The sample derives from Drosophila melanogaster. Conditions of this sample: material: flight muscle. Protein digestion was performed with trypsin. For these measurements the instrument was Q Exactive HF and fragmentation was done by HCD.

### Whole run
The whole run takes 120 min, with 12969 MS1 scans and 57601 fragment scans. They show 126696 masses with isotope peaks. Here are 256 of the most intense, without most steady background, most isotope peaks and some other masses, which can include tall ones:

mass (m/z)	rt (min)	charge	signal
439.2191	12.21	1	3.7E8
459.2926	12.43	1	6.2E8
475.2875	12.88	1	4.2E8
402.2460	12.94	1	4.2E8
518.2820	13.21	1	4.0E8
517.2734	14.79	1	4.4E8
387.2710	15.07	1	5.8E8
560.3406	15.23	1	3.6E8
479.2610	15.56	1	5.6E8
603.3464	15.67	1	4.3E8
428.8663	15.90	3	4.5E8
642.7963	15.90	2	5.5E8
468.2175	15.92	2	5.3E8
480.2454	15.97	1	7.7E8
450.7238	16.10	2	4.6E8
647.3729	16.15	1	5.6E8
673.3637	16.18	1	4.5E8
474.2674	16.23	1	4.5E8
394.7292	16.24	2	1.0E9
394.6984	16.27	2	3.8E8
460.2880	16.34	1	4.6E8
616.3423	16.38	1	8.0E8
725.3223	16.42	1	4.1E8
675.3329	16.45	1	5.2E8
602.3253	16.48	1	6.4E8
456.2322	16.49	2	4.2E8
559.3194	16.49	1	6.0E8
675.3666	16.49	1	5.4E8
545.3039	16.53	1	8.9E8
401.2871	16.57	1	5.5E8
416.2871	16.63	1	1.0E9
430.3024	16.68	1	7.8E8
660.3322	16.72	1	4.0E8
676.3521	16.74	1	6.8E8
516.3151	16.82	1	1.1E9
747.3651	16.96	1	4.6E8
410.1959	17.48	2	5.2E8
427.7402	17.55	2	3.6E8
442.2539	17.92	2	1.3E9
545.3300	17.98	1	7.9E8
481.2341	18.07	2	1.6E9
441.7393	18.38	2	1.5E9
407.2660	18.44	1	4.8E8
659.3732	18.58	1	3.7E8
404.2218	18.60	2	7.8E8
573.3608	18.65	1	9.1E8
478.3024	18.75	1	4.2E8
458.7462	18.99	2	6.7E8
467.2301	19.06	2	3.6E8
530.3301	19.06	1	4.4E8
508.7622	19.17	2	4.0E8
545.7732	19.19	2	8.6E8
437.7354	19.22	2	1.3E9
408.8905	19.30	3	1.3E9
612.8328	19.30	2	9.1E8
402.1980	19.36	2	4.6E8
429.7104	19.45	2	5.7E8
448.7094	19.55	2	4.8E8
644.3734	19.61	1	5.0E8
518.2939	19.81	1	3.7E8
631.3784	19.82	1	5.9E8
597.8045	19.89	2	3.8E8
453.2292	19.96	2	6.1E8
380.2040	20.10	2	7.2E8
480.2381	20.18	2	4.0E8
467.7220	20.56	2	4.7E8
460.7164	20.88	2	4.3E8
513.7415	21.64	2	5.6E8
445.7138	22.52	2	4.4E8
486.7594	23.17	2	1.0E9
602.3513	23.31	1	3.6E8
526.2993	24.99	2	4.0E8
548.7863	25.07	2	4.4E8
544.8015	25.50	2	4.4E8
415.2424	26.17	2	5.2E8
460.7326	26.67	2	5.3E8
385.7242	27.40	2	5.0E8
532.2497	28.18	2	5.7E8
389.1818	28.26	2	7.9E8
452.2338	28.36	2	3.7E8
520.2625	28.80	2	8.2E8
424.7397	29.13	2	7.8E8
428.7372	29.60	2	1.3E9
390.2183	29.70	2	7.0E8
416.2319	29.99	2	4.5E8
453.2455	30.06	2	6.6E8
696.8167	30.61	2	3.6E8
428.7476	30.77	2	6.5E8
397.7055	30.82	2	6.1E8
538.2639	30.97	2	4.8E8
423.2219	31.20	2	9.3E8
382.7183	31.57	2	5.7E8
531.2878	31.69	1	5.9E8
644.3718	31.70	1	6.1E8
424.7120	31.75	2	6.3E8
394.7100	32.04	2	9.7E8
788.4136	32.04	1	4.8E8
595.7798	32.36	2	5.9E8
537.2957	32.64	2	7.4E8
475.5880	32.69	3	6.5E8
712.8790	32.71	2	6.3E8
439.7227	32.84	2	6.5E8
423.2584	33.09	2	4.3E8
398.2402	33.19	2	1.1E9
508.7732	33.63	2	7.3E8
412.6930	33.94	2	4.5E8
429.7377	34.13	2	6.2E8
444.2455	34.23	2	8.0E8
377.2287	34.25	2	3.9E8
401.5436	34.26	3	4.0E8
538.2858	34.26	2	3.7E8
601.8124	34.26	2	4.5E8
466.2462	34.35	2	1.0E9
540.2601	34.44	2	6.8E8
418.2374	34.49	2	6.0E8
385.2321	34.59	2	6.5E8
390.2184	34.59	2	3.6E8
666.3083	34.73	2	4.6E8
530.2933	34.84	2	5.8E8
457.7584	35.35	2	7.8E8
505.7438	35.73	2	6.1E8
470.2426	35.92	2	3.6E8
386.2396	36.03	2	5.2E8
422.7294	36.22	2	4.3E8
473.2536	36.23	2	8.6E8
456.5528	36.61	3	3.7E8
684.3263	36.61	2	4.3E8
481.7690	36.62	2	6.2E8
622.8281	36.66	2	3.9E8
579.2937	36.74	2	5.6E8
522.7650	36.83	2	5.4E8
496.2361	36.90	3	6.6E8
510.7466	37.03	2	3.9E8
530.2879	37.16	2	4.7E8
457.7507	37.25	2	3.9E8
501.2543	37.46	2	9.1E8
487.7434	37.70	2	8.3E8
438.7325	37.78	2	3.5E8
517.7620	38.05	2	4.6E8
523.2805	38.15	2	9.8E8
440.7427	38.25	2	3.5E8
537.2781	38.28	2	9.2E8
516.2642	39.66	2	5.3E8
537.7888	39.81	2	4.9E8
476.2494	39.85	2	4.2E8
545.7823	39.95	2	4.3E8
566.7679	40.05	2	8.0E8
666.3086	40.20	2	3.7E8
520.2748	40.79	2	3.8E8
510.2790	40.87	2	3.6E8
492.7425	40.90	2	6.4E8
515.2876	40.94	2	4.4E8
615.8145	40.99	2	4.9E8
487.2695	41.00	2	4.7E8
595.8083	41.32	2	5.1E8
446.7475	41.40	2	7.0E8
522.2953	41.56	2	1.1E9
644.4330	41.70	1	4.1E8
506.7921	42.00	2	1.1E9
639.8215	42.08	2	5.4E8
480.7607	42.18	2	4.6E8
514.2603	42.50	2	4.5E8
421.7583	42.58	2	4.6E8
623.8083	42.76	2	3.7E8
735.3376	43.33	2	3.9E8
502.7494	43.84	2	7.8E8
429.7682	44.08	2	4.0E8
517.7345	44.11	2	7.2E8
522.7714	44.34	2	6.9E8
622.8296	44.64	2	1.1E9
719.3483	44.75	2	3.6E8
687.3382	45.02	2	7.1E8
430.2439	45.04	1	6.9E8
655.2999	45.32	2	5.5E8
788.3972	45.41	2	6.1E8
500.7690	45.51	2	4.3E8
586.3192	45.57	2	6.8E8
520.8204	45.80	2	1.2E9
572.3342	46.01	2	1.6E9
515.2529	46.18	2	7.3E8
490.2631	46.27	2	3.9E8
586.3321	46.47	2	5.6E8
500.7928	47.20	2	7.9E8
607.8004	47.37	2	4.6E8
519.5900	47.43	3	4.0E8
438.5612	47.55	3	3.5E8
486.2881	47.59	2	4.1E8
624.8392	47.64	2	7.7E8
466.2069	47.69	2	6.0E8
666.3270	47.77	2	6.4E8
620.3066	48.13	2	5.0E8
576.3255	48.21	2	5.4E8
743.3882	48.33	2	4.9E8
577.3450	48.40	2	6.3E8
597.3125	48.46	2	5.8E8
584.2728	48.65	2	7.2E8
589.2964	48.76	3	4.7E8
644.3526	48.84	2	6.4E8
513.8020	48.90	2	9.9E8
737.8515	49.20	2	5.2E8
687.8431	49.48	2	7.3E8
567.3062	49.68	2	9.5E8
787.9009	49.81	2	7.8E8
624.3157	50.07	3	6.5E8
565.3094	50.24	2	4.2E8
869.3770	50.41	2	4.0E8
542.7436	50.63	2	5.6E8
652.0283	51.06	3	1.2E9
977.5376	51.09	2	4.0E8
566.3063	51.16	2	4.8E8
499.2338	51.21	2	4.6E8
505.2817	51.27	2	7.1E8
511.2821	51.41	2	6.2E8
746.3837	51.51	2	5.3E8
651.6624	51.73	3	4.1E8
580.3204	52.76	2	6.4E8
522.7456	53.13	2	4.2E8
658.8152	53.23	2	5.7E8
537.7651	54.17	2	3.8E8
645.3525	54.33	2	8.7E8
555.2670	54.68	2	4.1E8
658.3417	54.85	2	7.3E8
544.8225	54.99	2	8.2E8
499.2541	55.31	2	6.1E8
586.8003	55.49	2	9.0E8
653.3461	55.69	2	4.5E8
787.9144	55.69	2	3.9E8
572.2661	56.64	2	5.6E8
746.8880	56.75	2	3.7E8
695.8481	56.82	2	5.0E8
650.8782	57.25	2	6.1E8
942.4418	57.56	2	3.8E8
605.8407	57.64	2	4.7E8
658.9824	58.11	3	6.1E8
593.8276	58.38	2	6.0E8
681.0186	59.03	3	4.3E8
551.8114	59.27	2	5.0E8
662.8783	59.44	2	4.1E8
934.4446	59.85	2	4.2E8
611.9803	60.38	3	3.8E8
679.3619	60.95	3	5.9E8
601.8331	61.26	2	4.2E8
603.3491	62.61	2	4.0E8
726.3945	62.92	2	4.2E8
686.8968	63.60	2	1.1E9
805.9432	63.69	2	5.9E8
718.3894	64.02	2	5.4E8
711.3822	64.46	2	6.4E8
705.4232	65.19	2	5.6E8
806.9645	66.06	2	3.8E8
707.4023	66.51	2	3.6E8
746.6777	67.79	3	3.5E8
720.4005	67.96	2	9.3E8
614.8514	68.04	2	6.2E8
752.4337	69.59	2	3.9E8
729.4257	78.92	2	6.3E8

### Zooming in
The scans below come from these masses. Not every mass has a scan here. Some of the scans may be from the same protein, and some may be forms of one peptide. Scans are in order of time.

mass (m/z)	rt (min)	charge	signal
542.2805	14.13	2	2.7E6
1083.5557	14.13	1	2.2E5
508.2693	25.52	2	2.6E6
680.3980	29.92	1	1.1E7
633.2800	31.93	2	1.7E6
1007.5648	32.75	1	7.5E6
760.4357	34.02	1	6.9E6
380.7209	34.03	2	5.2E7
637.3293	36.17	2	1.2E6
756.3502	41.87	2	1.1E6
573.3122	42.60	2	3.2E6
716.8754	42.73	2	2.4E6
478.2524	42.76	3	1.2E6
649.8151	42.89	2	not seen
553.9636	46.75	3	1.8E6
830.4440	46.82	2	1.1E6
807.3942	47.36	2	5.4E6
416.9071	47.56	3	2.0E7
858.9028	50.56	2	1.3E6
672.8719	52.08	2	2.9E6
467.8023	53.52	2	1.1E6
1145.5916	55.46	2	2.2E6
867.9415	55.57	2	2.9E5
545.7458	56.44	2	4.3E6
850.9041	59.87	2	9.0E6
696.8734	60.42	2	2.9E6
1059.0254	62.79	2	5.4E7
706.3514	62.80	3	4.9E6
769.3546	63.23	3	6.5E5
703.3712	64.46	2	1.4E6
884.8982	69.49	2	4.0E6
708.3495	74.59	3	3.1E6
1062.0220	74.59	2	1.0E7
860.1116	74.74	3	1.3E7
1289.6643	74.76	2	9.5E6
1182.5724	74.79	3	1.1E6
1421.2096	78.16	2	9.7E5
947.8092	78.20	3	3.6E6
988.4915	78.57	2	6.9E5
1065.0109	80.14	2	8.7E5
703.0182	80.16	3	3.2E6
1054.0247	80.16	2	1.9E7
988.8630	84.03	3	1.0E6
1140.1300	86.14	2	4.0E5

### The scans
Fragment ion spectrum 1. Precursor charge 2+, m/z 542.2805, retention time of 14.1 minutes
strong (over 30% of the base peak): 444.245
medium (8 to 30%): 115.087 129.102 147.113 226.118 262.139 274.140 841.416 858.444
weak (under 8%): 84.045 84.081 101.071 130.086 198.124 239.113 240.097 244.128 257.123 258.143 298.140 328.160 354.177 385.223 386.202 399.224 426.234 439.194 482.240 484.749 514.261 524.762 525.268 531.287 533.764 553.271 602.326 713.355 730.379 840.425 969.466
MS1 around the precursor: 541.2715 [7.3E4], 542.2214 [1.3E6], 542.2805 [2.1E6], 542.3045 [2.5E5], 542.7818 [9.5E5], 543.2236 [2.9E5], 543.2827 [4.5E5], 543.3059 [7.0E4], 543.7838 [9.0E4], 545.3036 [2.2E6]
Plausible peptides: {"PQQQAQQQK": 0.99}
From: Elongation factor 1-gamma (eEF1gamma, Q9NJH0)
Annotated peaks:
84.045	immonium Q-NH3
84.081	immonium K-NH3
101.071	immonium Q
129.102	y1-H2O
130.086	y1-NH3
147.113	y1
198.124	a2
226.118	b2
258.143	y2-NH3
328.160	int. QQA
354.177	b3
386.202	y3-NH3
482.240	b4
514.261	y4-NH3
531.287	y4
533.764	precursor-NH3++
553.271	b5
602.326	y5
713.355	y6-NH3
730.379	y6
841.416	y7-NH3
858.444	y7
969.466	y8-NH3

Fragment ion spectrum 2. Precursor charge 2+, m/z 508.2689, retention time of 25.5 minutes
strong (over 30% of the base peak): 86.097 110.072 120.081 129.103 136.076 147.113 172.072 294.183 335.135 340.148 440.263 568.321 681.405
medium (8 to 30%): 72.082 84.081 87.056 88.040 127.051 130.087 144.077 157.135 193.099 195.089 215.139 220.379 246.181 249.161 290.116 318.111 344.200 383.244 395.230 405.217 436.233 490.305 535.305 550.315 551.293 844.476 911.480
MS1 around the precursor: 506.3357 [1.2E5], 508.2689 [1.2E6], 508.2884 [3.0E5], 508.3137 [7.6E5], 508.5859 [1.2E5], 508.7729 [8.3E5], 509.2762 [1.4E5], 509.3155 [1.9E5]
Plausible peptides: {"NGYLQGHVK": 0.99}
From: OCIA domain-containing protein 1 (asrij, Q9W1X9)
Annotated peaks:
72.082	immonium V
84.081	immonium K-NH3
86.097	immonium L/I
87.056	a1
110.072	immonium H
129.103	y1-H2O
130.087	y1-NH3
136.076	immonium Y
144.077	a2
147.113	y1
172.072	b2
195.089	int. GH
246.181	y2
318.111	b3-NH3
335.135	b3
383.244	y3
405.217	int. YLQ
436.233	int. LQGH
440.263	y4
551.293	y5-NH3
568.321	y5
681.405	y6
844.476	y7

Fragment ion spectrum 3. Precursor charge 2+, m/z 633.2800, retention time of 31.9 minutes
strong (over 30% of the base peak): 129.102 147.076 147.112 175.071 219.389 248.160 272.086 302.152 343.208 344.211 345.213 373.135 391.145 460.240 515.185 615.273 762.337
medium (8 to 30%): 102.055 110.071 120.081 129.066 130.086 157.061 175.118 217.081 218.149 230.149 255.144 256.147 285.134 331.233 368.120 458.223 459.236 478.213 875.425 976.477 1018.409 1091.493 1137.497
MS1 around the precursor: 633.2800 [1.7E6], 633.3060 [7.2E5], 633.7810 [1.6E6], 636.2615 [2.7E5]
Plausible peptides: {"SSDTIFHDDTK": 0.90}
From: Small ribosomal subunit protein uS7m (mRpS7, Q9VKX4)
Annotated peaks:
110.071	immonium H
120.081	immonium F
129.102	y1-H2O
130.086	y1-NH3
147.076	a2
147.112	y1
157.061	b2-H2O
175.071	b2
217.081	int. DT
230.149	y2-H2O
248.160	y2
272.086	b3-H2O
285.134	int. FH
368.120	int. HDD
373.135	b4-H2O
391.145	b4
478.213	y4
515.185	int. FHDD
615.273	y5
762.337	y6
875.425	y7
976.477	y8
1018.409	b9
1091.493	y9

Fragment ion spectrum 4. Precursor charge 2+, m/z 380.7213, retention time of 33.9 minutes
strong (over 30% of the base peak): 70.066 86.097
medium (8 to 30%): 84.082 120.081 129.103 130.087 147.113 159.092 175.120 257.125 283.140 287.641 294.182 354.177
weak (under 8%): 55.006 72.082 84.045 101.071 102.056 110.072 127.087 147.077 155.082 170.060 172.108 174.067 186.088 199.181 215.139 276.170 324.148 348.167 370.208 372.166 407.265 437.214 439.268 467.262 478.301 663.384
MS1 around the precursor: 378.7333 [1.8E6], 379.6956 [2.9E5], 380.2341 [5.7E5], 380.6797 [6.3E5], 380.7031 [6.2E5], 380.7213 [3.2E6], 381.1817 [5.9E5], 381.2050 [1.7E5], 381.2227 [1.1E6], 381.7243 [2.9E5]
Plausible peptides: {"PGQALFK": 0.99}
From: Dihydrolipoyllysine-residue succinyltransferase component of 2-oxoglutarate dehydrogenase complex, mitochondrial (Dlst, Q9VGQ1)
Annotated peaks:
70.066	immonium P
84.045	immonium Q-NH3
84.082	immonium K-NH3
86.097	immonium L/I
101.071	immonium Q
120.081	immonium F
127.087	a2
129.103	y1-H2O
130.087	y1-NH3
147.113	y1
155.082	b2
186.088	int. GQ
257.125	int. GQA
276.170	y2-H2O
283.140	b3
294.182	y2
354.177	b4
370.208	int. GQAL
407.265	y3
439.268	a5
467.262	b5
478.301	y4
663.384	y6

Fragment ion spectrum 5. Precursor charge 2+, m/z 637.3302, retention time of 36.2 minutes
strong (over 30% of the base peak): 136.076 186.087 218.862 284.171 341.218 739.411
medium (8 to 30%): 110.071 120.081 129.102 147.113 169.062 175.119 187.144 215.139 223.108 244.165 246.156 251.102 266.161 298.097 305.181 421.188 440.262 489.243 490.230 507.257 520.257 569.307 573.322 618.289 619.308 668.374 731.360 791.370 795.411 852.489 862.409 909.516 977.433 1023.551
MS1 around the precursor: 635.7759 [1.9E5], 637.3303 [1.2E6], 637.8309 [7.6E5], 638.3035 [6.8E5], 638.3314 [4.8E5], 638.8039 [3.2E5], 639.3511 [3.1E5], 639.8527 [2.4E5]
Plausible peptides: {"YSNGLAVEGVHK": 0.99}
From: Nicalin (CG4972, Q8MZ34)
Annotated peaks:
110.071	immonium H
129.102	y1-H2O
136.076	immonium Y
147.113	y1
223.108	a2
251.102	b2
266.161	y2-H2O
284.171	y2
341.218	int. GLAV
440.262	y4
569.307	y5
668.374	y6
739.411	y7
852.489	y8
909.516	y9
1023.551	y10

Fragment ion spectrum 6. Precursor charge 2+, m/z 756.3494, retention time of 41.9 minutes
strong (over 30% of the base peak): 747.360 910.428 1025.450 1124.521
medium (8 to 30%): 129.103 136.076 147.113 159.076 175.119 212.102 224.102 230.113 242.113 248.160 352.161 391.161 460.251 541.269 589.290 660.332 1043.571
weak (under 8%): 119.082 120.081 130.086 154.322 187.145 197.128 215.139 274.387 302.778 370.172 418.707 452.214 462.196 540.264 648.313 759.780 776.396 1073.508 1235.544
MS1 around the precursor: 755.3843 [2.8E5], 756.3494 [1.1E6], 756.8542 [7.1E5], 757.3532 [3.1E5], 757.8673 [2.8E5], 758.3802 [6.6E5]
Plausible peptides: {"GTTQVDYSAEGIDR": 0.99}
From: Alkylglycerone-phosphate synthase (Agps, Q9V778)
Annotated peaks:
136.076	immonium Y
159.076	b2
175.119	y1
212.102	int. TQ-H2O
230.113	int. TQ
242.113	b3-H2O
370.172	b4-H2O
460.251	y4
589.290	y5
660.332	y6
747.360	y7
910.428	y8
1025.450	y9
1124.521	y10
1235.544	y11-NH3

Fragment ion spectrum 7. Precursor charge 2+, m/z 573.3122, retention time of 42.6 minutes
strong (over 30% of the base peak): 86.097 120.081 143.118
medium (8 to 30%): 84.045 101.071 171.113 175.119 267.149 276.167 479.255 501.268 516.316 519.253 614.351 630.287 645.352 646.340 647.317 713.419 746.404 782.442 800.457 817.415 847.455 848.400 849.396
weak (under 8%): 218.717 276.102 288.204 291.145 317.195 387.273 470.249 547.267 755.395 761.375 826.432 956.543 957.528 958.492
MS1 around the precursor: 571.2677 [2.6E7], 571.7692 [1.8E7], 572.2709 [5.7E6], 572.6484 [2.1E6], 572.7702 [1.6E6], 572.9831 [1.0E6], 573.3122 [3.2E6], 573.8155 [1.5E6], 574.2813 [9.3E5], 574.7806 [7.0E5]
Plausible peptides: {"GLQTTEEVLR": 0.99}
From: Mitochondrial E3 ubiquitin protein ligase 1 (Mul1, Q9VZJ9)
Annotated peaks:
84.045	immonium E-H2O
86.097	immonium L/I
101.071	immonium Q
143.118	a2
171.113	b2
175.119	y1
288.204	y2
387.273	y3
479.255	y8-H2O++
501.268	b5
516.316	y4
645.352	y5
746.404	y6
847.455	y7
958.492	y8-NH3

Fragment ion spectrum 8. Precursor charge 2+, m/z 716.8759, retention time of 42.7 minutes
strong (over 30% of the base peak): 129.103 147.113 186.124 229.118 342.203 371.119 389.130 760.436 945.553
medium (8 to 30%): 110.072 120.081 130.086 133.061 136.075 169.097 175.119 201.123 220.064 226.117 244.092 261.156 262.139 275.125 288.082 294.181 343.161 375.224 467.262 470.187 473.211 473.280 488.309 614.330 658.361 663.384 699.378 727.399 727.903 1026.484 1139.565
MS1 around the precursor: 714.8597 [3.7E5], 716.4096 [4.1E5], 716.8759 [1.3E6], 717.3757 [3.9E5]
Relative to scan 4, this peptide measures about 672.31 Da heavier. Recurring here: that scan's y1, y2 and y6. Shifted by that mass: that scan's b4 to 1026.484 (b10 here), b5 to 1139.565 (b11 here).
Plausible peptides: {"DGDTVK(+57.02)PGQALFK": 0.90}
From: Dihydrolipoyllysine-residue succinyltransferase component of 2-oxoglutarate dehydrogenase complex, mitochondrial (Dlst, Q9VGQ1)
Annotated peaks:
120.081	immonium F
129.103	y1-H2O
130.086	y1-NH3
147.113	y1
201.123	int. TV
288.082	b3
294.181	y2
371.119	b4-H2O
389.130	b4
467.262	int. PGQAL
470.187	b5-H2O
473.280	y8++
614.330	int. PGQALF
663.384	y6
760.436	y7
945.553	y8
1026.484	b10
1139.565	b11

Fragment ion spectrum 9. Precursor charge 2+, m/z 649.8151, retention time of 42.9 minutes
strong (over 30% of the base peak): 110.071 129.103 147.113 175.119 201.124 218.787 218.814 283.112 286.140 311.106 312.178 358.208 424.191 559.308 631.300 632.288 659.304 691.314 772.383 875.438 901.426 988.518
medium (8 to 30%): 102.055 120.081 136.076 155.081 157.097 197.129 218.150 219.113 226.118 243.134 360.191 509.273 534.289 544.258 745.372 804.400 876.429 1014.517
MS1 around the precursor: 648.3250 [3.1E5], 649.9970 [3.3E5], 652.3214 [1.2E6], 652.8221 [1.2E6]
Plausible peptides: {"M(+15.99)YIALTYDHR": 0.99}
From: Dihydrolipoyllysine-residue succinyltransferase component of 2-oxoglutarate dehydrogenase complex, mitochondrial (Dlst, Q9VGQ1)
Annotated peaks:
110.071	immonium H
136.076	immonium Y
175.119	y1
283.112	a2
311.106	b2
312.178	y2
360.191	b3-CH4SO
424.191	b3
691.314	y5
804.400	y6
875.438	y7
988.518	y8

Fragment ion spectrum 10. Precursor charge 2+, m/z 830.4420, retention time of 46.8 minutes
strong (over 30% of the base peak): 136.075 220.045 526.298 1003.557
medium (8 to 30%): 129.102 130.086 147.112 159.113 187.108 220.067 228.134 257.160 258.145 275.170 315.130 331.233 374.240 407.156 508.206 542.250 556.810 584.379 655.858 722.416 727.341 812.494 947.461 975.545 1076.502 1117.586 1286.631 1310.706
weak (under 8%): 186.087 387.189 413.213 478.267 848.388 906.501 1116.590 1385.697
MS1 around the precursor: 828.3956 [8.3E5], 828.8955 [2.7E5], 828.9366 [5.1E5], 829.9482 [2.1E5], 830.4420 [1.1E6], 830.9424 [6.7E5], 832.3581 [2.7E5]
Plausible peptides: {"SVYPTHYVEPIVQK": 0.99}
From: Small ribosomal subunit protein uS7m (mRpS7, Q9VKX4)
Annotated peaks:
129.102	y1-H2O
130.086	y1-NH3
136.075	immonium Y
147.112	y1
159.113	a2
187.108	b2
228.134	int. VQ
257.160	y2-H2O
258.145	y2-NH3
275.170	y2
374.240	y3
556.810	y9++
584.379	y5
655.858	y11++
727.341	int. PTHYVE
812.494	y7
848.388	b7
947.461	b8
975.545	y8
1076.502	b9
1286.631	b11
1310.706	y11
1385.697	b12

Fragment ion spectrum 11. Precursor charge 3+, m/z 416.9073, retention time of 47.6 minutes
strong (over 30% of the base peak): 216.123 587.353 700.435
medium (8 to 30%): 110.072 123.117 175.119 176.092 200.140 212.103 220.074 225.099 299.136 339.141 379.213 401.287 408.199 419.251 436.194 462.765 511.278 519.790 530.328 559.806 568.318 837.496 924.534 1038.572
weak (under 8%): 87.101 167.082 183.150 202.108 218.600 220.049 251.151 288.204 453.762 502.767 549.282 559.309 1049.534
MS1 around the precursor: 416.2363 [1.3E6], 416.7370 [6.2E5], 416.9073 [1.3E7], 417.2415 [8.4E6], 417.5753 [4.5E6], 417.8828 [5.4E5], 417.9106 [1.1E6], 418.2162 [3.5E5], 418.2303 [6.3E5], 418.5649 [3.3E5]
Plausible peptides: {"LPNSHLGELLR": 0.99}
From: OCIA domain-containing protein 1 (asrij, Q9W1X9)
Annotated peaks:
110.072	immonium H
175.119	y1
183.150	a2
212.103	int. PN
225.099	int. SH
251.151	int. HL
288.204	y2
299.136	int. PNS
339.141	int. NSH
379.213	y10+++
401.287	y3
419.251	y7++
436.194	int. PNSH
453.762	y8-H2O++
462.765	y8++
511.278	y9-NH3++
519.790	y9++
530.328	y4
549.282	b5
559.309	y10-H2O++
559.806	y10-NH3++
568.318	y10++
587.353	y5
700.435	y6
837.496	y7
924.534	y8
1038.572	y9

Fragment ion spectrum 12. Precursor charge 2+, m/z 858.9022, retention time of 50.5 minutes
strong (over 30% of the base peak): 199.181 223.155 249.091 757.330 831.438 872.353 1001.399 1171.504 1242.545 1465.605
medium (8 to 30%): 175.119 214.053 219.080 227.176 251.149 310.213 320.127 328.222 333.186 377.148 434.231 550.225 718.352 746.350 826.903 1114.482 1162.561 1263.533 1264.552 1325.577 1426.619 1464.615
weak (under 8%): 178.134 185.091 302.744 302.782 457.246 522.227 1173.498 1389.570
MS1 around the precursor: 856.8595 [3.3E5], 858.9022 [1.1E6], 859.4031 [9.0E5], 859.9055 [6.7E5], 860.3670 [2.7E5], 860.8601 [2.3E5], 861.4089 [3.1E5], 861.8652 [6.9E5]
Plausible peptides: {"LLTM(+15.99)AGIEDC(+57.02)YTSAR": 0.99}
From: Small ribosomal subunit protein uS5 (RpS2, P31009)
Annotated peaks:
175.119	y1
199.181	a2
219.080	int. M(+15.99)A
227.176	b2
249.091	int. TM(+15.99)
310.213	b3-H2O
320.127	int. TM(+15.99)A
328.222	b3
333.186	y3
377.148	int. TM(+15.99)AG
434.231	y4
457.246	b4-H2O
757.330	y6
826.903	precursor-CH4SO++
872.353	y7
1001.399	y8
1114.482	y9
1171.504	y10
1242.545	y11
1325.577	y12-CH4SO
1389.570	y12
1426.619	y13-CH4SO

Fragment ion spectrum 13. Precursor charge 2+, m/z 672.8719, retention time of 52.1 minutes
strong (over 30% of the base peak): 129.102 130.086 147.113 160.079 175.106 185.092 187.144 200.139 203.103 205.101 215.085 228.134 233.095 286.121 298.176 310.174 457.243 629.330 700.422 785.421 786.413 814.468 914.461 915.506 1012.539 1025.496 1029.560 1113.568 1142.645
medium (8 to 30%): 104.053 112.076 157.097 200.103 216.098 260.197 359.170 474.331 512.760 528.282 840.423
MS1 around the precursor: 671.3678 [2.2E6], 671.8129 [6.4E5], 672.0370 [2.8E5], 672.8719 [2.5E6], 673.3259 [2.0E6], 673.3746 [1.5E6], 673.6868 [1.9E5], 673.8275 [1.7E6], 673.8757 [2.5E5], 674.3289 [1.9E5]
Plausible peptides: {"TTINTNPETLLK": 0.99}
From: Small ribosomal subunit protein uS7m (mRpS7, Q9VKX4)
Annotated peaks:
129.102	y1-H2O
130.086	y1-NH3
147.113	y1
175.106	a2
185.092	b2-H2O
200.139	int. IN-CO
203.103	b2
216.098	int. NT
228.134	int. IN
260.197	y2
298.176	b3-H2O
474.331	y4
700.422	y6
814.468	y7
915.506	y8
1012.539	y9-NH3
1029.560	y9
1142.645	y10
Probably co-isolated: MTAQEGVTAFYK (2+), giving b2 233.095, y2 310.174, y3 457.243, y4 528.282, y5 629.330, y7 785.421, y8 914.461

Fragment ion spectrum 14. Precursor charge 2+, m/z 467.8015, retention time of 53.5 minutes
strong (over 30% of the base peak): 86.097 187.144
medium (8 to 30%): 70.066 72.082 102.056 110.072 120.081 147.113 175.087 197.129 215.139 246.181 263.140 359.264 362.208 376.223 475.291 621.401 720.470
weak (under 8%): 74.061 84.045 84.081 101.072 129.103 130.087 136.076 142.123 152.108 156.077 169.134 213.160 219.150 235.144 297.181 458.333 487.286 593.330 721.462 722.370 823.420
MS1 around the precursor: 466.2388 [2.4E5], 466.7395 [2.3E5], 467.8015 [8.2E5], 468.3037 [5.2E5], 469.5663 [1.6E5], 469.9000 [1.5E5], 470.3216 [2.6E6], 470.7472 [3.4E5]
Plausible peptides: {"TLVYVLVK": 0.99}
From: LP21747p (GCR(ich), Q0IGW9)
Annotated peaks:
72.082	immonium V
74.061	a1
84.081	immonium K-NH3
86.097	immonium L/I
129.103	y1-H2O
130.087	y1-NH3
136.076	immonium Y
147.113	y1
187.144	a2
197.129	b2-H2O
213.160	int. LV
215.139	b2
235.144	int. VY-CO
246.181	y2
263.140	int. VY
359.264	y3
362.208	int. VYV
376.223	int. LVY
458.333	y4
475.291	int. LVYV
621.401	y5
720.470	y6

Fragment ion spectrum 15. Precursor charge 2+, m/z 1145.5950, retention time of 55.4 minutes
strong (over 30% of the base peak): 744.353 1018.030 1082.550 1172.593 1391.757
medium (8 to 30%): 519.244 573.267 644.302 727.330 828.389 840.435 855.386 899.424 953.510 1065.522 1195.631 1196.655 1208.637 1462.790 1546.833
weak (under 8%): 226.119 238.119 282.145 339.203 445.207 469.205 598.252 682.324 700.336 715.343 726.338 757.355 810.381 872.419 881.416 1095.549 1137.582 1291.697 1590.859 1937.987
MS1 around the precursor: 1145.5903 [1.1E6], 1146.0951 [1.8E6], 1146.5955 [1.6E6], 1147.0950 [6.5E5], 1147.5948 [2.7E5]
Plausible peptides: {"APSPPSYQAPVIPLQPQNEEK": 0.99}
From: LP21747p (GCR(ich), Q0IGW9)
Annotated peaks:
226.119	int. QP
238.119	b3-H2O
282.145	int. PSP
339.203	int. PLQ
445.207	int. PPSY
469.205	int. PQNE
519.244	y4
573.267	int. PPSYQ
598.252	int. PQNEE
644.302	int. PPSYQA
682.324	b7-H2O
700.336	b7
726.338	y6-H2O
727.330	y6-NH3
744.353	y6
810.381	b8-H2O
828.389	b8
855.386	y7-NH3
872.419	y7
881.416	b9-H2O
899.424	b9
1018.030	y18++
1065.522	y9-NH3
1082.550	y9
1095.549	b11
1195.631	y10
1208.637	b12
1391.757	y12
1462.790	y13
1546.833	b15
1590.859	y14
1937.987	y17

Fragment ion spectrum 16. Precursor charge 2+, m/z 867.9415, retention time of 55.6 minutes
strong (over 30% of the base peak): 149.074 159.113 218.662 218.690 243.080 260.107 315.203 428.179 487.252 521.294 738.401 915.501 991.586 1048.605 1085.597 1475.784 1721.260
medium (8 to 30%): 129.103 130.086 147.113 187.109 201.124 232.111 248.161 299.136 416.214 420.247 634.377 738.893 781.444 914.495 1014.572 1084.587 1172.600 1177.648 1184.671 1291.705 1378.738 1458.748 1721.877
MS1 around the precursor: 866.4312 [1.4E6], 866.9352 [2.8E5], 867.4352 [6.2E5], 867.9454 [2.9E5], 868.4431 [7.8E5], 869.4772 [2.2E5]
Plausible peptides: {"MQPSNEGPLFLTTATK": 0.99}
From: Mitochondrial E3 ubiquitin protein ligase 1 (Mul1, Q9VZJ9)
Annotated peaks:
129.103	y1-H2O
130.086	y1-NH3
147.113	y1
232.111	a2
243.080	b2-NH3
248.161	y2
260.107	b2
299.136	int. PSN
420.247	y4
428.179	int. PSNE
521.294	y5
634.377	y6
781.444	y7
991.586	y9
1048.605	y10
1177.648	y11
1291.705	y12
1378.738	y13
1458.748	y14-NH3
1475.784	y14

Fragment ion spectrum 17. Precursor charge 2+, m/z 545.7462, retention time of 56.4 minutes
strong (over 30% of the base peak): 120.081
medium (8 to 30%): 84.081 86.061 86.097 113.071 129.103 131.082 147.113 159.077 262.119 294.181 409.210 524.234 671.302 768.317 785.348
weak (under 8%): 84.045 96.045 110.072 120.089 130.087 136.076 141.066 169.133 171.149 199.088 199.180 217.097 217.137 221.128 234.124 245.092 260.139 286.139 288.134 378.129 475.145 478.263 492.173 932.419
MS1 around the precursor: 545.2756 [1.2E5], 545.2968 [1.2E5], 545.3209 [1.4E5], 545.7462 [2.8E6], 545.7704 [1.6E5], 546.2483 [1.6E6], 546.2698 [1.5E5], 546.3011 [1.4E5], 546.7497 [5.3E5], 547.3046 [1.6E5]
Plausible peptides: {"GTFNFDDFK": 0.99}
From: Elongation factor 1-gamma (eEF1gamma, Q9NJH0)
Annotated peaks:
84.081	immonium K-NH3
120.081	immonium F
129.103	y1-H2O
130.087	y1-NH3
131.082	a2
141.066	b2-H2O
147.113	y1
159.077	b2
234.124	int. FN-CO
262.119	int. FN
288.134	b3-H2O
294.181	y2
378.129	int. FDD
409.210	y3
492.173	int. NFDD
524.234	y4
671.302	y5
768.317	y6-NH3
785.348	y6
932.419	y7

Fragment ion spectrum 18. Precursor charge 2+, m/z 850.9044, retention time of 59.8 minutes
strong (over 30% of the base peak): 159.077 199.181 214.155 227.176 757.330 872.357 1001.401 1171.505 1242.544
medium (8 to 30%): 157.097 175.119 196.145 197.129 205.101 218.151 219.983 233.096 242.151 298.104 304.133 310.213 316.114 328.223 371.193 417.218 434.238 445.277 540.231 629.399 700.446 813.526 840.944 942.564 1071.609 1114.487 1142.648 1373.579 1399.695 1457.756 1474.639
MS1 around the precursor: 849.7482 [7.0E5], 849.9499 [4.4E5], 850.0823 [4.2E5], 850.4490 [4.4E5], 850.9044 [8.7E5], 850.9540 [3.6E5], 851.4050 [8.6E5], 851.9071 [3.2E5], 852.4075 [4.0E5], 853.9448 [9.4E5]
Relative to scan 12, this peptide measures about 16.00 Da lighter. Recurring here: scan 12's y1, y4, y6, y7, y8, y9, y10 and y11. Moved by the same mass: that scan's y12 to 1373.579.
Plausible peptides: {"LLTMAGIEDC(+57.02)YTSAR": 0.99}
From: Small ribosomal subunit protein uS5 (RpS2, P31009)
Annotated peaks:
159.077	int. SA
175.119	y1
199.181	a2
205.101	int. TM-CO
227.176	b2
233.096	int. TM
242.151	int. AGI
304.133	int. TMA
310.213	b3-H2O
328.223	b3
371.193	int. AGIE
417.218	int. LTMA
434.238	y4
757.330	y6
872.357	y7
1001.401	y8
1114.487	y9
1171.505	y10
1242.544	y11
1373.579	y12
1474.639	y13

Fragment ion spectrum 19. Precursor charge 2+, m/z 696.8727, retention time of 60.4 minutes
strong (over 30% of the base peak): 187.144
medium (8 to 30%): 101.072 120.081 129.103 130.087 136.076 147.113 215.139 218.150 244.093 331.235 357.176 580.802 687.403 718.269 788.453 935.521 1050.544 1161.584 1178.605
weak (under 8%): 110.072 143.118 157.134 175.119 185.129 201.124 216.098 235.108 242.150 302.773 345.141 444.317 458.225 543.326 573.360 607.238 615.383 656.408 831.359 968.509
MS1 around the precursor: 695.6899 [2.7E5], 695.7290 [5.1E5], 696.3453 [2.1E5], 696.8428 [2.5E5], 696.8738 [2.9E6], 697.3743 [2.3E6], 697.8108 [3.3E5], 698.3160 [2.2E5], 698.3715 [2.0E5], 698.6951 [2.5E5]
Plausible peptides: {"TLQDFTNEIIAK": 0.99}
From: Cytochrome P450 4e2 (Cyp4e2, Q27606) (or a close relative)
Annotated peaks:
101.072	immonium Q
120.081	immonium F
129.103	y1-H2O
130.087	y1-NH3
147.113	y1
157.134	int. IA-CO
185.129	int. IA
187.144	a2
201.124	y2-NH3
215.139	b2
216.098	int. TN
218.150	y2
242.150	int. LQ
244.093	int. QD
331.235	y3
345.141	int. TNE
357.176	int. LQD
444.317	y4
458.225	b4
573.360	y5
580.802	y10-H2O++
687.403	y6
788.453	y7
935.521	y8
1050.544	y9
1161.584	y10-NH3
1178.605	y10

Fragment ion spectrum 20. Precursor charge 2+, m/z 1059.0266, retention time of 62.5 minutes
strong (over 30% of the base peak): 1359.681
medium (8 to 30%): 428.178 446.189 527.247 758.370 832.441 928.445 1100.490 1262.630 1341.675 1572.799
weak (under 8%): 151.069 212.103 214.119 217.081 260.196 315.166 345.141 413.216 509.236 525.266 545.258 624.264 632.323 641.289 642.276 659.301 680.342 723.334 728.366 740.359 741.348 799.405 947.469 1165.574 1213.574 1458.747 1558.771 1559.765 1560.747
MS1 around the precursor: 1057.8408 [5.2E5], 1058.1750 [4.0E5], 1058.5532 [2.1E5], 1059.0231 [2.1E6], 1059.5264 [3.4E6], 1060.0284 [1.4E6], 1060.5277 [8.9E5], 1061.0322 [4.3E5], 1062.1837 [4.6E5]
Plausible peptides: {"SEQTVNVPPFADSIAEGDIK": 0.99}
From: Dihydrolipoyllysine-residue succinyltransferase component of 2-oxoglutarate dehydrogenase complex, mitochondrial (Dlst, Q9VGQ1)
Annotated peaks:
214.119	int. VN
217.081	b2
260.196	y2
315.166	int. TVN
345.141	b3
413.216	int. PPFA
428.178	b4-H2O
446.189	b4
527.247	b5-H2O
545.258	b5
632.323	y6
641.289	b6-H2O
642.276	b6-NH3
659.301	b6
680.342	y13++
740.359	b7-H2O
741.348	b7-NH3
758.370	b7
832.441	y8
947.469	y9
1165.574	y11
1262.630	y12
1341.675	y13-H2O
1359.681	y13
1458.747	y14
1572.799	y15

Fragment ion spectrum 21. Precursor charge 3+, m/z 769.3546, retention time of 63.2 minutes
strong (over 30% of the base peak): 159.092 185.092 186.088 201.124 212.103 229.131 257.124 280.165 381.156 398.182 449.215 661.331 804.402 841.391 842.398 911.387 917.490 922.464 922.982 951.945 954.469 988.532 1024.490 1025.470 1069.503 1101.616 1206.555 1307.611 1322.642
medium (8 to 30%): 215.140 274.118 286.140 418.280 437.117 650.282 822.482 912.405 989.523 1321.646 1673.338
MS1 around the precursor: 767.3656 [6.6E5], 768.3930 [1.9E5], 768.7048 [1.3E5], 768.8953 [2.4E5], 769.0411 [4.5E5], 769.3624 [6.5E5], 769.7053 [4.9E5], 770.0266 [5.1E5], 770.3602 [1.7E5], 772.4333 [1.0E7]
Plausible peptides: {"GAGAFGYFEVTHDITQYC(+57.02)AAK": 0.90}
From: Catalase (Cat, P17336)
Annotated peaks:
186.088	b3
201.124	y2-NH3
229.131	a4
257.124	b4
449.215	y4
841.391	y7
842.398	y7 13C
951.945	y16++
954.469	y8
1025.470	y17++
1069.503	y9
1206.555	y10
1307.611	y11
Probably co-isolated: C(+57.02)M(+15.99)ELALGDVMNIR (2+), giving b3 437.117, y7 804.402, y8 917.490, y9 988.532, y10 1101.616

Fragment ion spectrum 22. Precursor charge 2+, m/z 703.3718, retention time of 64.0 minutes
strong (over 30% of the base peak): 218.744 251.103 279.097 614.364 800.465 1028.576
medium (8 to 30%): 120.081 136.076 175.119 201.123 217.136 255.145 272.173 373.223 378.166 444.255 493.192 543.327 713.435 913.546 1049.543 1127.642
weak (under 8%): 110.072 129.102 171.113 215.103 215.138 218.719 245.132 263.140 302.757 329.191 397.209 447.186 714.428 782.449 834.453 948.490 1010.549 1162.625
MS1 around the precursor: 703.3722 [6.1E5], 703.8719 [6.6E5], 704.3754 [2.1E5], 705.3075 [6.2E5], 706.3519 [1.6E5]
Plausible peptides: {"DYVDISVAVATPR": 0.99}
From: Dihydrolipoyllysine-residue succinyltransferase component of 2-oxoglutarate dehydrogenase complex, mitochondrial (Dlst, Q9VGQ1)
Annotated peaks:
136.076	immonium Y
171.113	int. VA
175.119	y1
201.123	int. IS
215.103	int. VD
251.103	a2
255.145	y2-NH3
263.140	int. YV
272.173	y2
279.097	b2
373.223	y3
378.166	b3
444.255	y4
493.192	b4
543.327	y5
614.364	y6
713.435	y7
782.449	y8-H2O
800.465	y8
913.546	y9
1028.576	y10
1127.642	y11

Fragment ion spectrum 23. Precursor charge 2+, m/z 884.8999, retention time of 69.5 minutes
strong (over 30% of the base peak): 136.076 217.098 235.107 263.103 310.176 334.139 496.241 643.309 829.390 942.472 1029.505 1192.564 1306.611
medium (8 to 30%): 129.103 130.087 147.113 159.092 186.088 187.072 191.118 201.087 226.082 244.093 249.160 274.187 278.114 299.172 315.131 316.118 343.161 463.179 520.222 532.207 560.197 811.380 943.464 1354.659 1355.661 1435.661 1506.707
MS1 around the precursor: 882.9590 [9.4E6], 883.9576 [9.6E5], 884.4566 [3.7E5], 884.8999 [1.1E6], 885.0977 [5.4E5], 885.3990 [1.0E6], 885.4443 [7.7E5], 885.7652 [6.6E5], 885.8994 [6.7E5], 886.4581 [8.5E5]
Plausible peptides: {"FDAENYSIWFGEYK": 0.99}
From: Elongation factor 1-gamma (eEF1gamma, Q9NJH0)
Annotated peaks:
129.103	y1-H2O
130.087	y1-NH3
136.076	immonium Y
147.113	y1
159.092	immonium W
187.072	int. DA
201.087	int. AE
226.082	int. EN-H2O
235.107	a2
244.093	int. EN
263.103	b2
278.114	int. NY
310.176	y2
315.131	int. AEN
334.139	b3
463.179	b4
496.241	y4
520.222	int. WFGE
560.197	b5-NH3
643.309	y5
811.380	y6-H2O
829.390	y6
942.472	y7
1029.505	y8
1192.564	y9
1306.611	y10
1435.661	y11

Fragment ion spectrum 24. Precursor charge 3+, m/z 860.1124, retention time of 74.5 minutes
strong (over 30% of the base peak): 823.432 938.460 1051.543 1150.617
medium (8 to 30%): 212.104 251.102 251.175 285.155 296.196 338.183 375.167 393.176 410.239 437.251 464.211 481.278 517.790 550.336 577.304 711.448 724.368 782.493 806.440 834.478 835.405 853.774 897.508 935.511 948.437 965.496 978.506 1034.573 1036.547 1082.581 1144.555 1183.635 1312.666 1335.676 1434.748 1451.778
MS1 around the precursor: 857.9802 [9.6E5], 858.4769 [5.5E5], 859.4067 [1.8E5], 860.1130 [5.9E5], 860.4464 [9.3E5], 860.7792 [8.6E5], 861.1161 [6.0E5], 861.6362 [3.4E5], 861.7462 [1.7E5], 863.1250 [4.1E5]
Plausible peptides: {"ASAYALQDQPVVNAVIDGTDIVYR": 0.99}
From: Dihydrolipoyllysine-residue succinyltransferase component of 2-oxoglutarate dehydrogenase complex, mitochondrial (Dlst, Q9VGQ1)
Annotated peaks:
212.104	b3-H2O
285.155	int. VNA
296.196	int. PVV
338.183	y2
375.167	b4-H2O
393.176	b4
410.239	int. PVVN
437.251	y3
464.211	b5
481.278	int. PVVNA
550.336	y4
577.304	b6
823.432	y7
938.460	y8
948.437	b9
1051.543	y9
1144.555	b11
1150.617	y10
1335.676	y12
1434.748	y13

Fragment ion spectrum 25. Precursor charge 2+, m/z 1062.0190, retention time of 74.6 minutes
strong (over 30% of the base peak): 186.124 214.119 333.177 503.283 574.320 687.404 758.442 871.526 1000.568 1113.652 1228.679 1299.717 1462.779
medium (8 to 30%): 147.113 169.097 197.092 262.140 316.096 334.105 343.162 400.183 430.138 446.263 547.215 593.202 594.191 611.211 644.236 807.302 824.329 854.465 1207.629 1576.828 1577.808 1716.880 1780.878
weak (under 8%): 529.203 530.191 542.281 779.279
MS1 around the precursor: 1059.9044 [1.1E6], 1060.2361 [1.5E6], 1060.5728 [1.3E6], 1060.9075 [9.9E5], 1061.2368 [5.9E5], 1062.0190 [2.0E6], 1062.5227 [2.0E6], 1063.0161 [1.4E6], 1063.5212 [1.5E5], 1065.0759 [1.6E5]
Plausible peptides: {"NVEGM(+15.99)NYADIEIALAGLADK": 0.99}
From: Dihydrolipoyllysine-residue succinyltransferase component of 2-oxoglutarate dehydrogenase complex, mitochondrial (Dlst, Q9VGQ1)
Annotated peaks:
147.113	y1
186.124	a2
197.092	b2-NH3
214.119	b2
262.140	y2
316.096	int. EGM(+15.99)-H2O
333.177	y3
334.105	int. EGM(+15.99)
343.162	b3
400.183	b4
446.263	y4
503.283	y5
529.203	b5-H2O
530.191	b5-NH3
547.215	b5
574.320	y6
644.236	b6-NH3
687.404	y7
758.442	y8
807.302	b7-NH3
824.329	b7
871.526	y9
1000.568	y10
1113.652	y11
1228.679	y12
1299.717	y13
1462.779	y14
1576.828	y15
1716.880	y17-CH4SO
1780.878	y17

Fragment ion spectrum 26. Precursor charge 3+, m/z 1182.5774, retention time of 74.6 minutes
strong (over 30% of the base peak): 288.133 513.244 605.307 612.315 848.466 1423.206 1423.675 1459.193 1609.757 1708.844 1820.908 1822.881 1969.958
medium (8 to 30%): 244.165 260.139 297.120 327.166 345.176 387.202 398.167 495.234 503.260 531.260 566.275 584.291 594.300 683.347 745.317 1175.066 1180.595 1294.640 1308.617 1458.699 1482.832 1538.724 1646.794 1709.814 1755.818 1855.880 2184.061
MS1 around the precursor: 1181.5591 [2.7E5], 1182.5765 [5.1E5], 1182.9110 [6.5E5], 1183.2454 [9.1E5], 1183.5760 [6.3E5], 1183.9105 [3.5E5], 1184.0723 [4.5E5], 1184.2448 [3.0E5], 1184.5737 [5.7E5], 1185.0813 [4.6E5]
Plausible peptides: {"GSVTWVAPDGQTYTINFVADENGFQPEGAHLPK": 0.90}
From: Adult cuticle protein 65Aa (Acp65Aa, P91941)
Annotated peaks:
244.165	y2
260.139	int. TW-CO
288.133	int. TW
327.166	b4-H2O
345.176	b4
387.202	int. VTW
398.167	int. PDGQ
503.260	a5
513.244	b5-H2O
531.260	b5
605.307	int. PEGAHL
612.315	b6-H2O
683.347	b7-H2O
848.466	y8
1180.595	y11
1294.640	y12
1308.617	y24-NH3++
1423.675	y13
1458.699	y27++
1459.193	y27++ 13C
1538.724	y14
1609.757	y15
1708.844	y16
1855.880	y17
1969.958	y18
2184.061	y20

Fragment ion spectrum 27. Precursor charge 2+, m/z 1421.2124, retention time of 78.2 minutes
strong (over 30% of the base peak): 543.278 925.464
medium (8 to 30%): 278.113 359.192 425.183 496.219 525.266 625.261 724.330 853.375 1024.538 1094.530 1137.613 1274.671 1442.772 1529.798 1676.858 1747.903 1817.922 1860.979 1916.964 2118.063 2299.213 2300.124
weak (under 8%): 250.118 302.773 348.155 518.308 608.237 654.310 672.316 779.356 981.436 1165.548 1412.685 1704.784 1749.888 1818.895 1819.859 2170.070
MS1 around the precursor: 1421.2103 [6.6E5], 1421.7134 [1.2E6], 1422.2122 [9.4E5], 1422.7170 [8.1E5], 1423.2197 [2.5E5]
Plausible peptides: {"NYFAEVEQIAFSPAHLVPGVEPSPDK": 0.99}
From: Catalase (Cat, P17336)
Annotated peaks:
250.118	a2
278.113	b2
348.155	int. FAE
359.192	y3
425.183	b3
496.219	b4
518.308	int. PAHLV
525.266	y5-H2O
543.278	y5
608.237	b5-NH3
625.261	b5
654.310	y6-H2O
672.316	y6
724.330	b6
853.375	b7
925.464	y9
981.436	b8
1024.538	y10
1094.530	b9
1137.613	y11
1165.548	b10
1274.671	y12
1412.685	precursor-NH3++
1442.772	y14
1529.798	y15
1676.858	y16
1704.784	b15
1747.903	y17
1860.979	y18
1916.964	b17
2118.063	y20
2170.070	b20

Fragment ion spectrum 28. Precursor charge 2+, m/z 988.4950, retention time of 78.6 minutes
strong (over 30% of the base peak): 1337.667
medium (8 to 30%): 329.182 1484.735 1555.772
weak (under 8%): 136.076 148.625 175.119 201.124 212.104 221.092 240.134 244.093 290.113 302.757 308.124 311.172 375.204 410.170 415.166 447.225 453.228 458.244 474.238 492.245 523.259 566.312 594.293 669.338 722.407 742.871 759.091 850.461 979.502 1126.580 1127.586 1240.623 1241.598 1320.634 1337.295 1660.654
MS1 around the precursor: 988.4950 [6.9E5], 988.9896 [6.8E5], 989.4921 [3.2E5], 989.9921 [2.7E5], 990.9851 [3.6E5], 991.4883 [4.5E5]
Plausible peptides: {"YGSLAFPNFEQGVLFMR": 0.99}
From: Alkylglycerone-phosphate synthase (Agps, Q9V778)
Annotated peaks:
136.076	immonium Y
175.119	y1
201.124	int. SL
212.104	int. PN
221.092	b2
290.113	b3-H2O
308.124	b3
329.182	int. GSLA
453.228	y3
474.238	b5-H2O
492.245	b5
566.312	y4
669.338	y11++
722.407	y6
742.871	y12++
850.461	y7
979.502	y8
1126.580	y9
1127.586	y9 13C
1240.623	y10
1320.634	y11-NH3
1337.667	y11
1484.735	y12
1555.772	y13

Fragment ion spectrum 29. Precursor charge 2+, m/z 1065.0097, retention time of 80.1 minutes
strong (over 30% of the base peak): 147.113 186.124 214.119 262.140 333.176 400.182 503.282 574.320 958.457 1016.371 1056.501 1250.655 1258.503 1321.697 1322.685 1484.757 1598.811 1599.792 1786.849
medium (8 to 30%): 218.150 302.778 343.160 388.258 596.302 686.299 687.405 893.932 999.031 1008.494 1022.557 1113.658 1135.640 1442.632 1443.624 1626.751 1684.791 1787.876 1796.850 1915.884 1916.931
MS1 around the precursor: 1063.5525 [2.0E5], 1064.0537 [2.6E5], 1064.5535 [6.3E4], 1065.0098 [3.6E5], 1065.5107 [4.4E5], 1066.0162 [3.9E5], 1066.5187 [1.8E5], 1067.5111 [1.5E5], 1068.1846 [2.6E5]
Compared with scan 25, this peptide measures about 5.98 Da heavier. The peaks in common include that scan's b3, b4, y1, y2, y3, y5, y6 and y7. Shifted by that mass: scan 25's y17 to 1786.849.
Plausible peptides: {"NVEGMNYADIEIALAGLADK and a sodium ion in place of a proton (+21.982 Da), position not fixed by the fragments": 0.90}
From: Dihydrolipoyllysine-residue succinyltransferase component of 2-oxoglutarate dehydrogenase complex, mitochondrial (Dlst, Q9VGQ1)
Annotated peaks:
147.113	y1
186.124	a2
214.119	b2
262.140	y2
333.176	y3
343.160	b3
400.182	b4
503.282	y5
574.320	y6
687.405	y7
893.932	y17++
958.457	y18++
1022.557	y10
1056.501	precursor-NH3++
1135.640	y11
1250.655	y12
1258.503	b11
1321.697	y13
1442.632	b13
1484.757	y14
1598.811	y15
1626.751	b15
1786.849	y17
1796.850	b17
1915.884	y18

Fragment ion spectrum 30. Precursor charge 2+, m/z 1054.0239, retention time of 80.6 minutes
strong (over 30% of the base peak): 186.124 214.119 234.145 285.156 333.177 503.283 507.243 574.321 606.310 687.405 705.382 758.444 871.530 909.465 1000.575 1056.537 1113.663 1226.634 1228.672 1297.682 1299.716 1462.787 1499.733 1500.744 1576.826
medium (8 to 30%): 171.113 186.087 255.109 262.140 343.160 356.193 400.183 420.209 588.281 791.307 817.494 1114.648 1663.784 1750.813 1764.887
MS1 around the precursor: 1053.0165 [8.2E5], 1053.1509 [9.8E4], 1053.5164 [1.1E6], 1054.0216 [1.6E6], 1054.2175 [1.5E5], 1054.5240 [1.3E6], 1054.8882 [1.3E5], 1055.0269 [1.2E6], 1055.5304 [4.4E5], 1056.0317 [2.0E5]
Against scan 25, the neutral mass is about 15.99 Da lighter. The peaks in common include scan 25's y8, y9, y10, y11, y12, y13, y14 and y15. Shifted by that mass: scan 25's y17 to 1764.887.
Plausible peptides: {"NVEGMNYADIEIALAGLADK": 0.99}
From: Dihydrolipoyllysine-residue succinyltransferase component of 2-oxoglutarate dehydrogenase complex, mitochondrial (Dlst, Q9VGQ1)
Annotated peaks:
171.113	int. GL
186.124	a2
214.119	b2
262.140	y2
333.177	y3
343.160	b3
400.183	b4
503.283	y5
574.321	y6
687.405	y7
758.444	y8
791.307	b7-NH3
871.530	y9
1000.575	y10
1113.663	y11
1228.672	y12
1299.716	y13
1462.787	y14
1576.826	y15
1764.887	y17

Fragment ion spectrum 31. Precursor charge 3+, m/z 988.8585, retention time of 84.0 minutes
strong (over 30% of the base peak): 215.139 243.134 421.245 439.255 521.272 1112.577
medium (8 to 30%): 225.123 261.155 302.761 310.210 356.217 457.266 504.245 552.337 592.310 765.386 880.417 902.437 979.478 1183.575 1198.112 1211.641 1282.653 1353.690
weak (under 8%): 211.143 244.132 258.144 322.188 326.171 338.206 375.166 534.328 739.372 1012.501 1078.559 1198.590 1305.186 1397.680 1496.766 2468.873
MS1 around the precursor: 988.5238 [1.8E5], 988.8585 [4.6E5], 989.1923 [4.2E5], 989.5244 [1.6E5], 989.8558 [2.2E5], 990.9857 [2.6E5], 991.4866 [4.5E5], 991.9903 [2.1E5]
Plausible peptides: {"ELITILEQSMLTHTAAVPIYFAPYNK via the M+1 peak": 0.75, "ELITILEQ(+0.98)SMLTHTAAVPIYFAPYNK": 0.15}
The extra dalton could be deamidation or an isotope peak.
From: Nicalin (CG4972, Q8MZ34)
Annotated peaks (best match):
211.143	int. PI
215.139	a2
225.123	b2-H2O
243.134	b2
244.132	y2-NH3
261.155	y2
310.210	int. VPI
338.206	b3-H2O
356.217	b3
375.166	int. PYN
439.255	b4-H2O
457.266	b4
504.245	y4-NH3
521.272	y4
552.337	b5-H2O
592.310	y5
739.372	y6
902.437	y7
1012.501	y18++
1112.577	y9
1211.641	y10

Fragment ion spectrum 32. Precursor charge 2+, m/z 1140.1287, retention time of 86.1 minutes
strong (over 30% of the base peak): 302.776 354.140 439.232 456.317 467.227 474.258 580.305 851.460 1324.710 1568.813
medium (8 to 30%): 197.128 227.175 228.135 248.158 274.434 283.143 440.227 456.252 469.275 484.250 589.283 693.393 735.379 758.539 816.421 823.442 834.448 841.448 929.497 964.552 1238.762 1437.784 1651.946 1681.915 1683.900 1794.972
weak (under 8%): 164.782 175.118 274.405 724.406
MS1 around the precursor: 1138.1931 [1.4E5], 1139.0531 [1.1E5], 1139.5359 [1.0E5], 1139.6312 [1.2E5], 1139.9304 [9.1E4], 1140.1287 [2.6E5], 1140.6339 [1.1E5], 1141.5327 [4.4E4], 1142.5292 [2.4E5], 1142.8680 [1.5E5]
Plausible peptides: {"QGAGGLILMLPANILNLDPETK via the M+1 peak": 0.90}
From: Nicalin (CG4972, Q8MZ34)
Annotated peaks:
227.175	int. LI
228.135	int. NI
248.158	y2
354.140	b5-NH3
456.252	y4-H2O
467.227	b6-NH3
474.258	y4
484.250	b6
580.305	b7-NH3
589.283	y5
693.393	b8-NH3
816.421	y7
823.442	b9-H2O
841.448	b9
929.497	y8
1324.710	y12
1437.784	y13
1568.813	y14
1681.915	y15
1794.972	y16

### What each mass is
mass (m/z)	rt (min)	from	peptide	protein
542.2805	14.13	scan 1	PQQQAQQQK	eEF1gamma
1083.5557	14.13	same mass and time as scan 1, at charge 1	PQQQAQQQK	eEF1gamma
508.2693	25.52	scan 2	NGYLQGHVK	asrij
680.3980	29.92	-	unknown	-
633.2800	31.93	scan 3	SSDTIFHDDTK	mRpS7
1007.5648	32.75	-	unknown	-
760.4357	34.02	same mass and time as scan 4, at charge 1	PGQALFK	Dlst
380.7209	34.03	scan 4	PGQALFK	Dlst
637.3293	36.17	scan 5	YSNGLAVEGVHK	Nicalin (Q8MZ34)
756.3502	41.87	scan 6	GTTQVDYSAEGIDR	Agps
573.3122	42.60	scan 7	GLQTTEEVLR	Mul1
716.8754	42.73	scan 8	DGDTVK(+57.02)PGQALFK	Dlst
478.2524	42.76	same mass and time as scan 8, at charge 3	DGDTVK(+57.02)PGQALFK	Dlst
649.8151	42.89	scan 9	M(+15.99)YIALTYDHR	Dlst
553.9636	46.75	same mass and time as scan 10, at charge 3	SVYPTHYVEPIVQK	mRpS7
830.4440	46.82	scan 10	SVYPTHYVEPIVQK	mRpS7
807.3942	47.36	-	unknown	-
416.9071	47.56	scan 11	LPNSHLGELLR	asrij
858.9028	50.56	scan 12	LLTM(+15.99)AGIEDC(+57.02)YTSAR	RpS2
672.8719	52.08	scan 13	TTINTNPETLLK	mRpS7
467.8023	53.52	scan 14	TLVYVLVK	GCR(ich)
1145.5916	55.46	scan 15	APSPPSYQAPVIPLQPQNEEK	GCR(ich)
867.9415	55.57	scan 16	MQPSNEGPLFLTTATK	Mul1
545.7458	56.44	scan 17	GTFNFDDFK	eEF1gamma
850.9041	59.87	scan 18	LLTMAGIEDC(+57.02)YTSAR	RpS2
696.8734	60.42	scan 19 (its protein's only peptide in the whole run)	TLQDFTNEIIAK	Cyp4e2 (or a close relative) (rests on one peptide)
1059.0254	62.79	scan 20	SEQTVNVPPFADSIAEGDIK	Dlst
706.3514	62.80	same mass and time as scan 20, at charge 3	SEQTVNVPPFADSIAEGDIK	Dlst
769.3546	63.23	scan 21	GAGAFGYFEVTHDITQYC(+57.02)AAK	Cat
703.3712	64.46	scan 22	DYVDISVAVATPR	Dlst
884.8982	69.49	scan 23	FDAENYSIWFGEYK	eEF1gamma
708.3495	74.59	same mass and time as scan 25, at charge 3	NVEGM(+15.99)NYADIEIALAGLADK	Dlst
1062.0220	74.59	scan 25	NVEGM(+15.99)NYADIEIALAGLADK	Dlst
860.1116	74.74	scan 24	ASAYALQDQPVVNAVIDGTDIVYR	Dlst
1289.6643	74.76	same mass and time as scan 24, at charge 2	ASAYALQDQPVVNAVIDGTDIVYR	Dlst
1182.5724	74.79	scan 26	GSVTWVAPDGQTYTINFVADENGFQPEGAHLPK	Acp65Aa
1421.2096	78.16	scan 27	NYFAEVEQIAFSPAHLVPGVEPSPDK	Cat
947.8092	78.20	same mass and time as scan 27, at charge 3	NYFAEVEQIAFSPAHLVPGVEPSPDK	Cat
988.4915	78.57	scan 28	YGSLAFPNFEQGVLFMR	Agps
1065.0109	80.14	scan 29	NVEGMNYADIEIALAGLADK, carrying a sodium ion in place of a proton (+21.982 Da) at an undetermined site	Dlst
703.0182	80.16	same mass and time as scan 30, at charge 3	NVEGMNYADIEIALAGLADK	Dlst
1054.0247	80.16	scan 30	NVEGMNYADIEIALAGLADK	Dlst
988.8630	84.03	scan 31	ELITILEQSMLTHTAAVPIYFAPYNK via the M+1 peak (uncertain)	Nicalin (Q8MZ34)
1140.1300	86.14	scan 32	QGAGGLILMLPANILNLDPETK via the M+1 peak	Nicalin (Q8MZ34)

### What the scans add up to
- Scans 1, 17 and 23: 3 peptides of Elongation factor 1-gamma (eEF1gamma, Q9NJH0). These scans cover residues 229-237, 282-290 and 309-322 of its 431 residues.
- Scans 2 and 11: 2 peptides of OCIA domain-containing protein 1 (asrij, Q9W1X9). These scans cover residues 62-70 and 103-113 of its 257 residues.
- Scans 3, 10 and 13: 3 peptides of Small ribosomal subunit protein uS7m (mRpS7, Q9VKX4). These scans cover residues 21-34, 59-69 and 112-123 of its 218 residues.
- Scans 4, 8, 9, 20, 22, 24, 25, 29 and 30: 7 peptides of Dihydrolipoyllysine-residue succinyltransferase component of 2-oxoglutarate dehydrogenase complex, mitochondrial (Dlst, Q9VGQ1). These scans cover residues 75-94, 136-148, 304-340, 349-368 and 431-440 of its 468 residues.
- Scans 5, 31 and 32: 3 peptides of Nicalin (CG4972, Q8MZ34). These scans cover residues 94-141 and 348-359 of its 561 residues.
- Scans 6 and 28: 2 peptides of Alkylglycerone-phosphate synthase (Agps, Q9V778). These scans cover residues 122-135 and 343-359 of its 631 residues.
- Scans 7 and 16: 2 peptides of Mitochondrial E3 ubiquitin protein ligase 1 (Mul1, Q9VZJ9). These scans cover residues 171-180 and 200-215 of its 338 residues.
- Scans 14 and 15: 2 peptides of LP21747p (GCR(ich), Q0IGW9). These scans cover residues 169-197 of its 286 residues.
- Scans 21 and 27: 2 peptides of Catalase (Cat, P17336). These scans cover residues 76-96 and 322-347 of its 506 residues.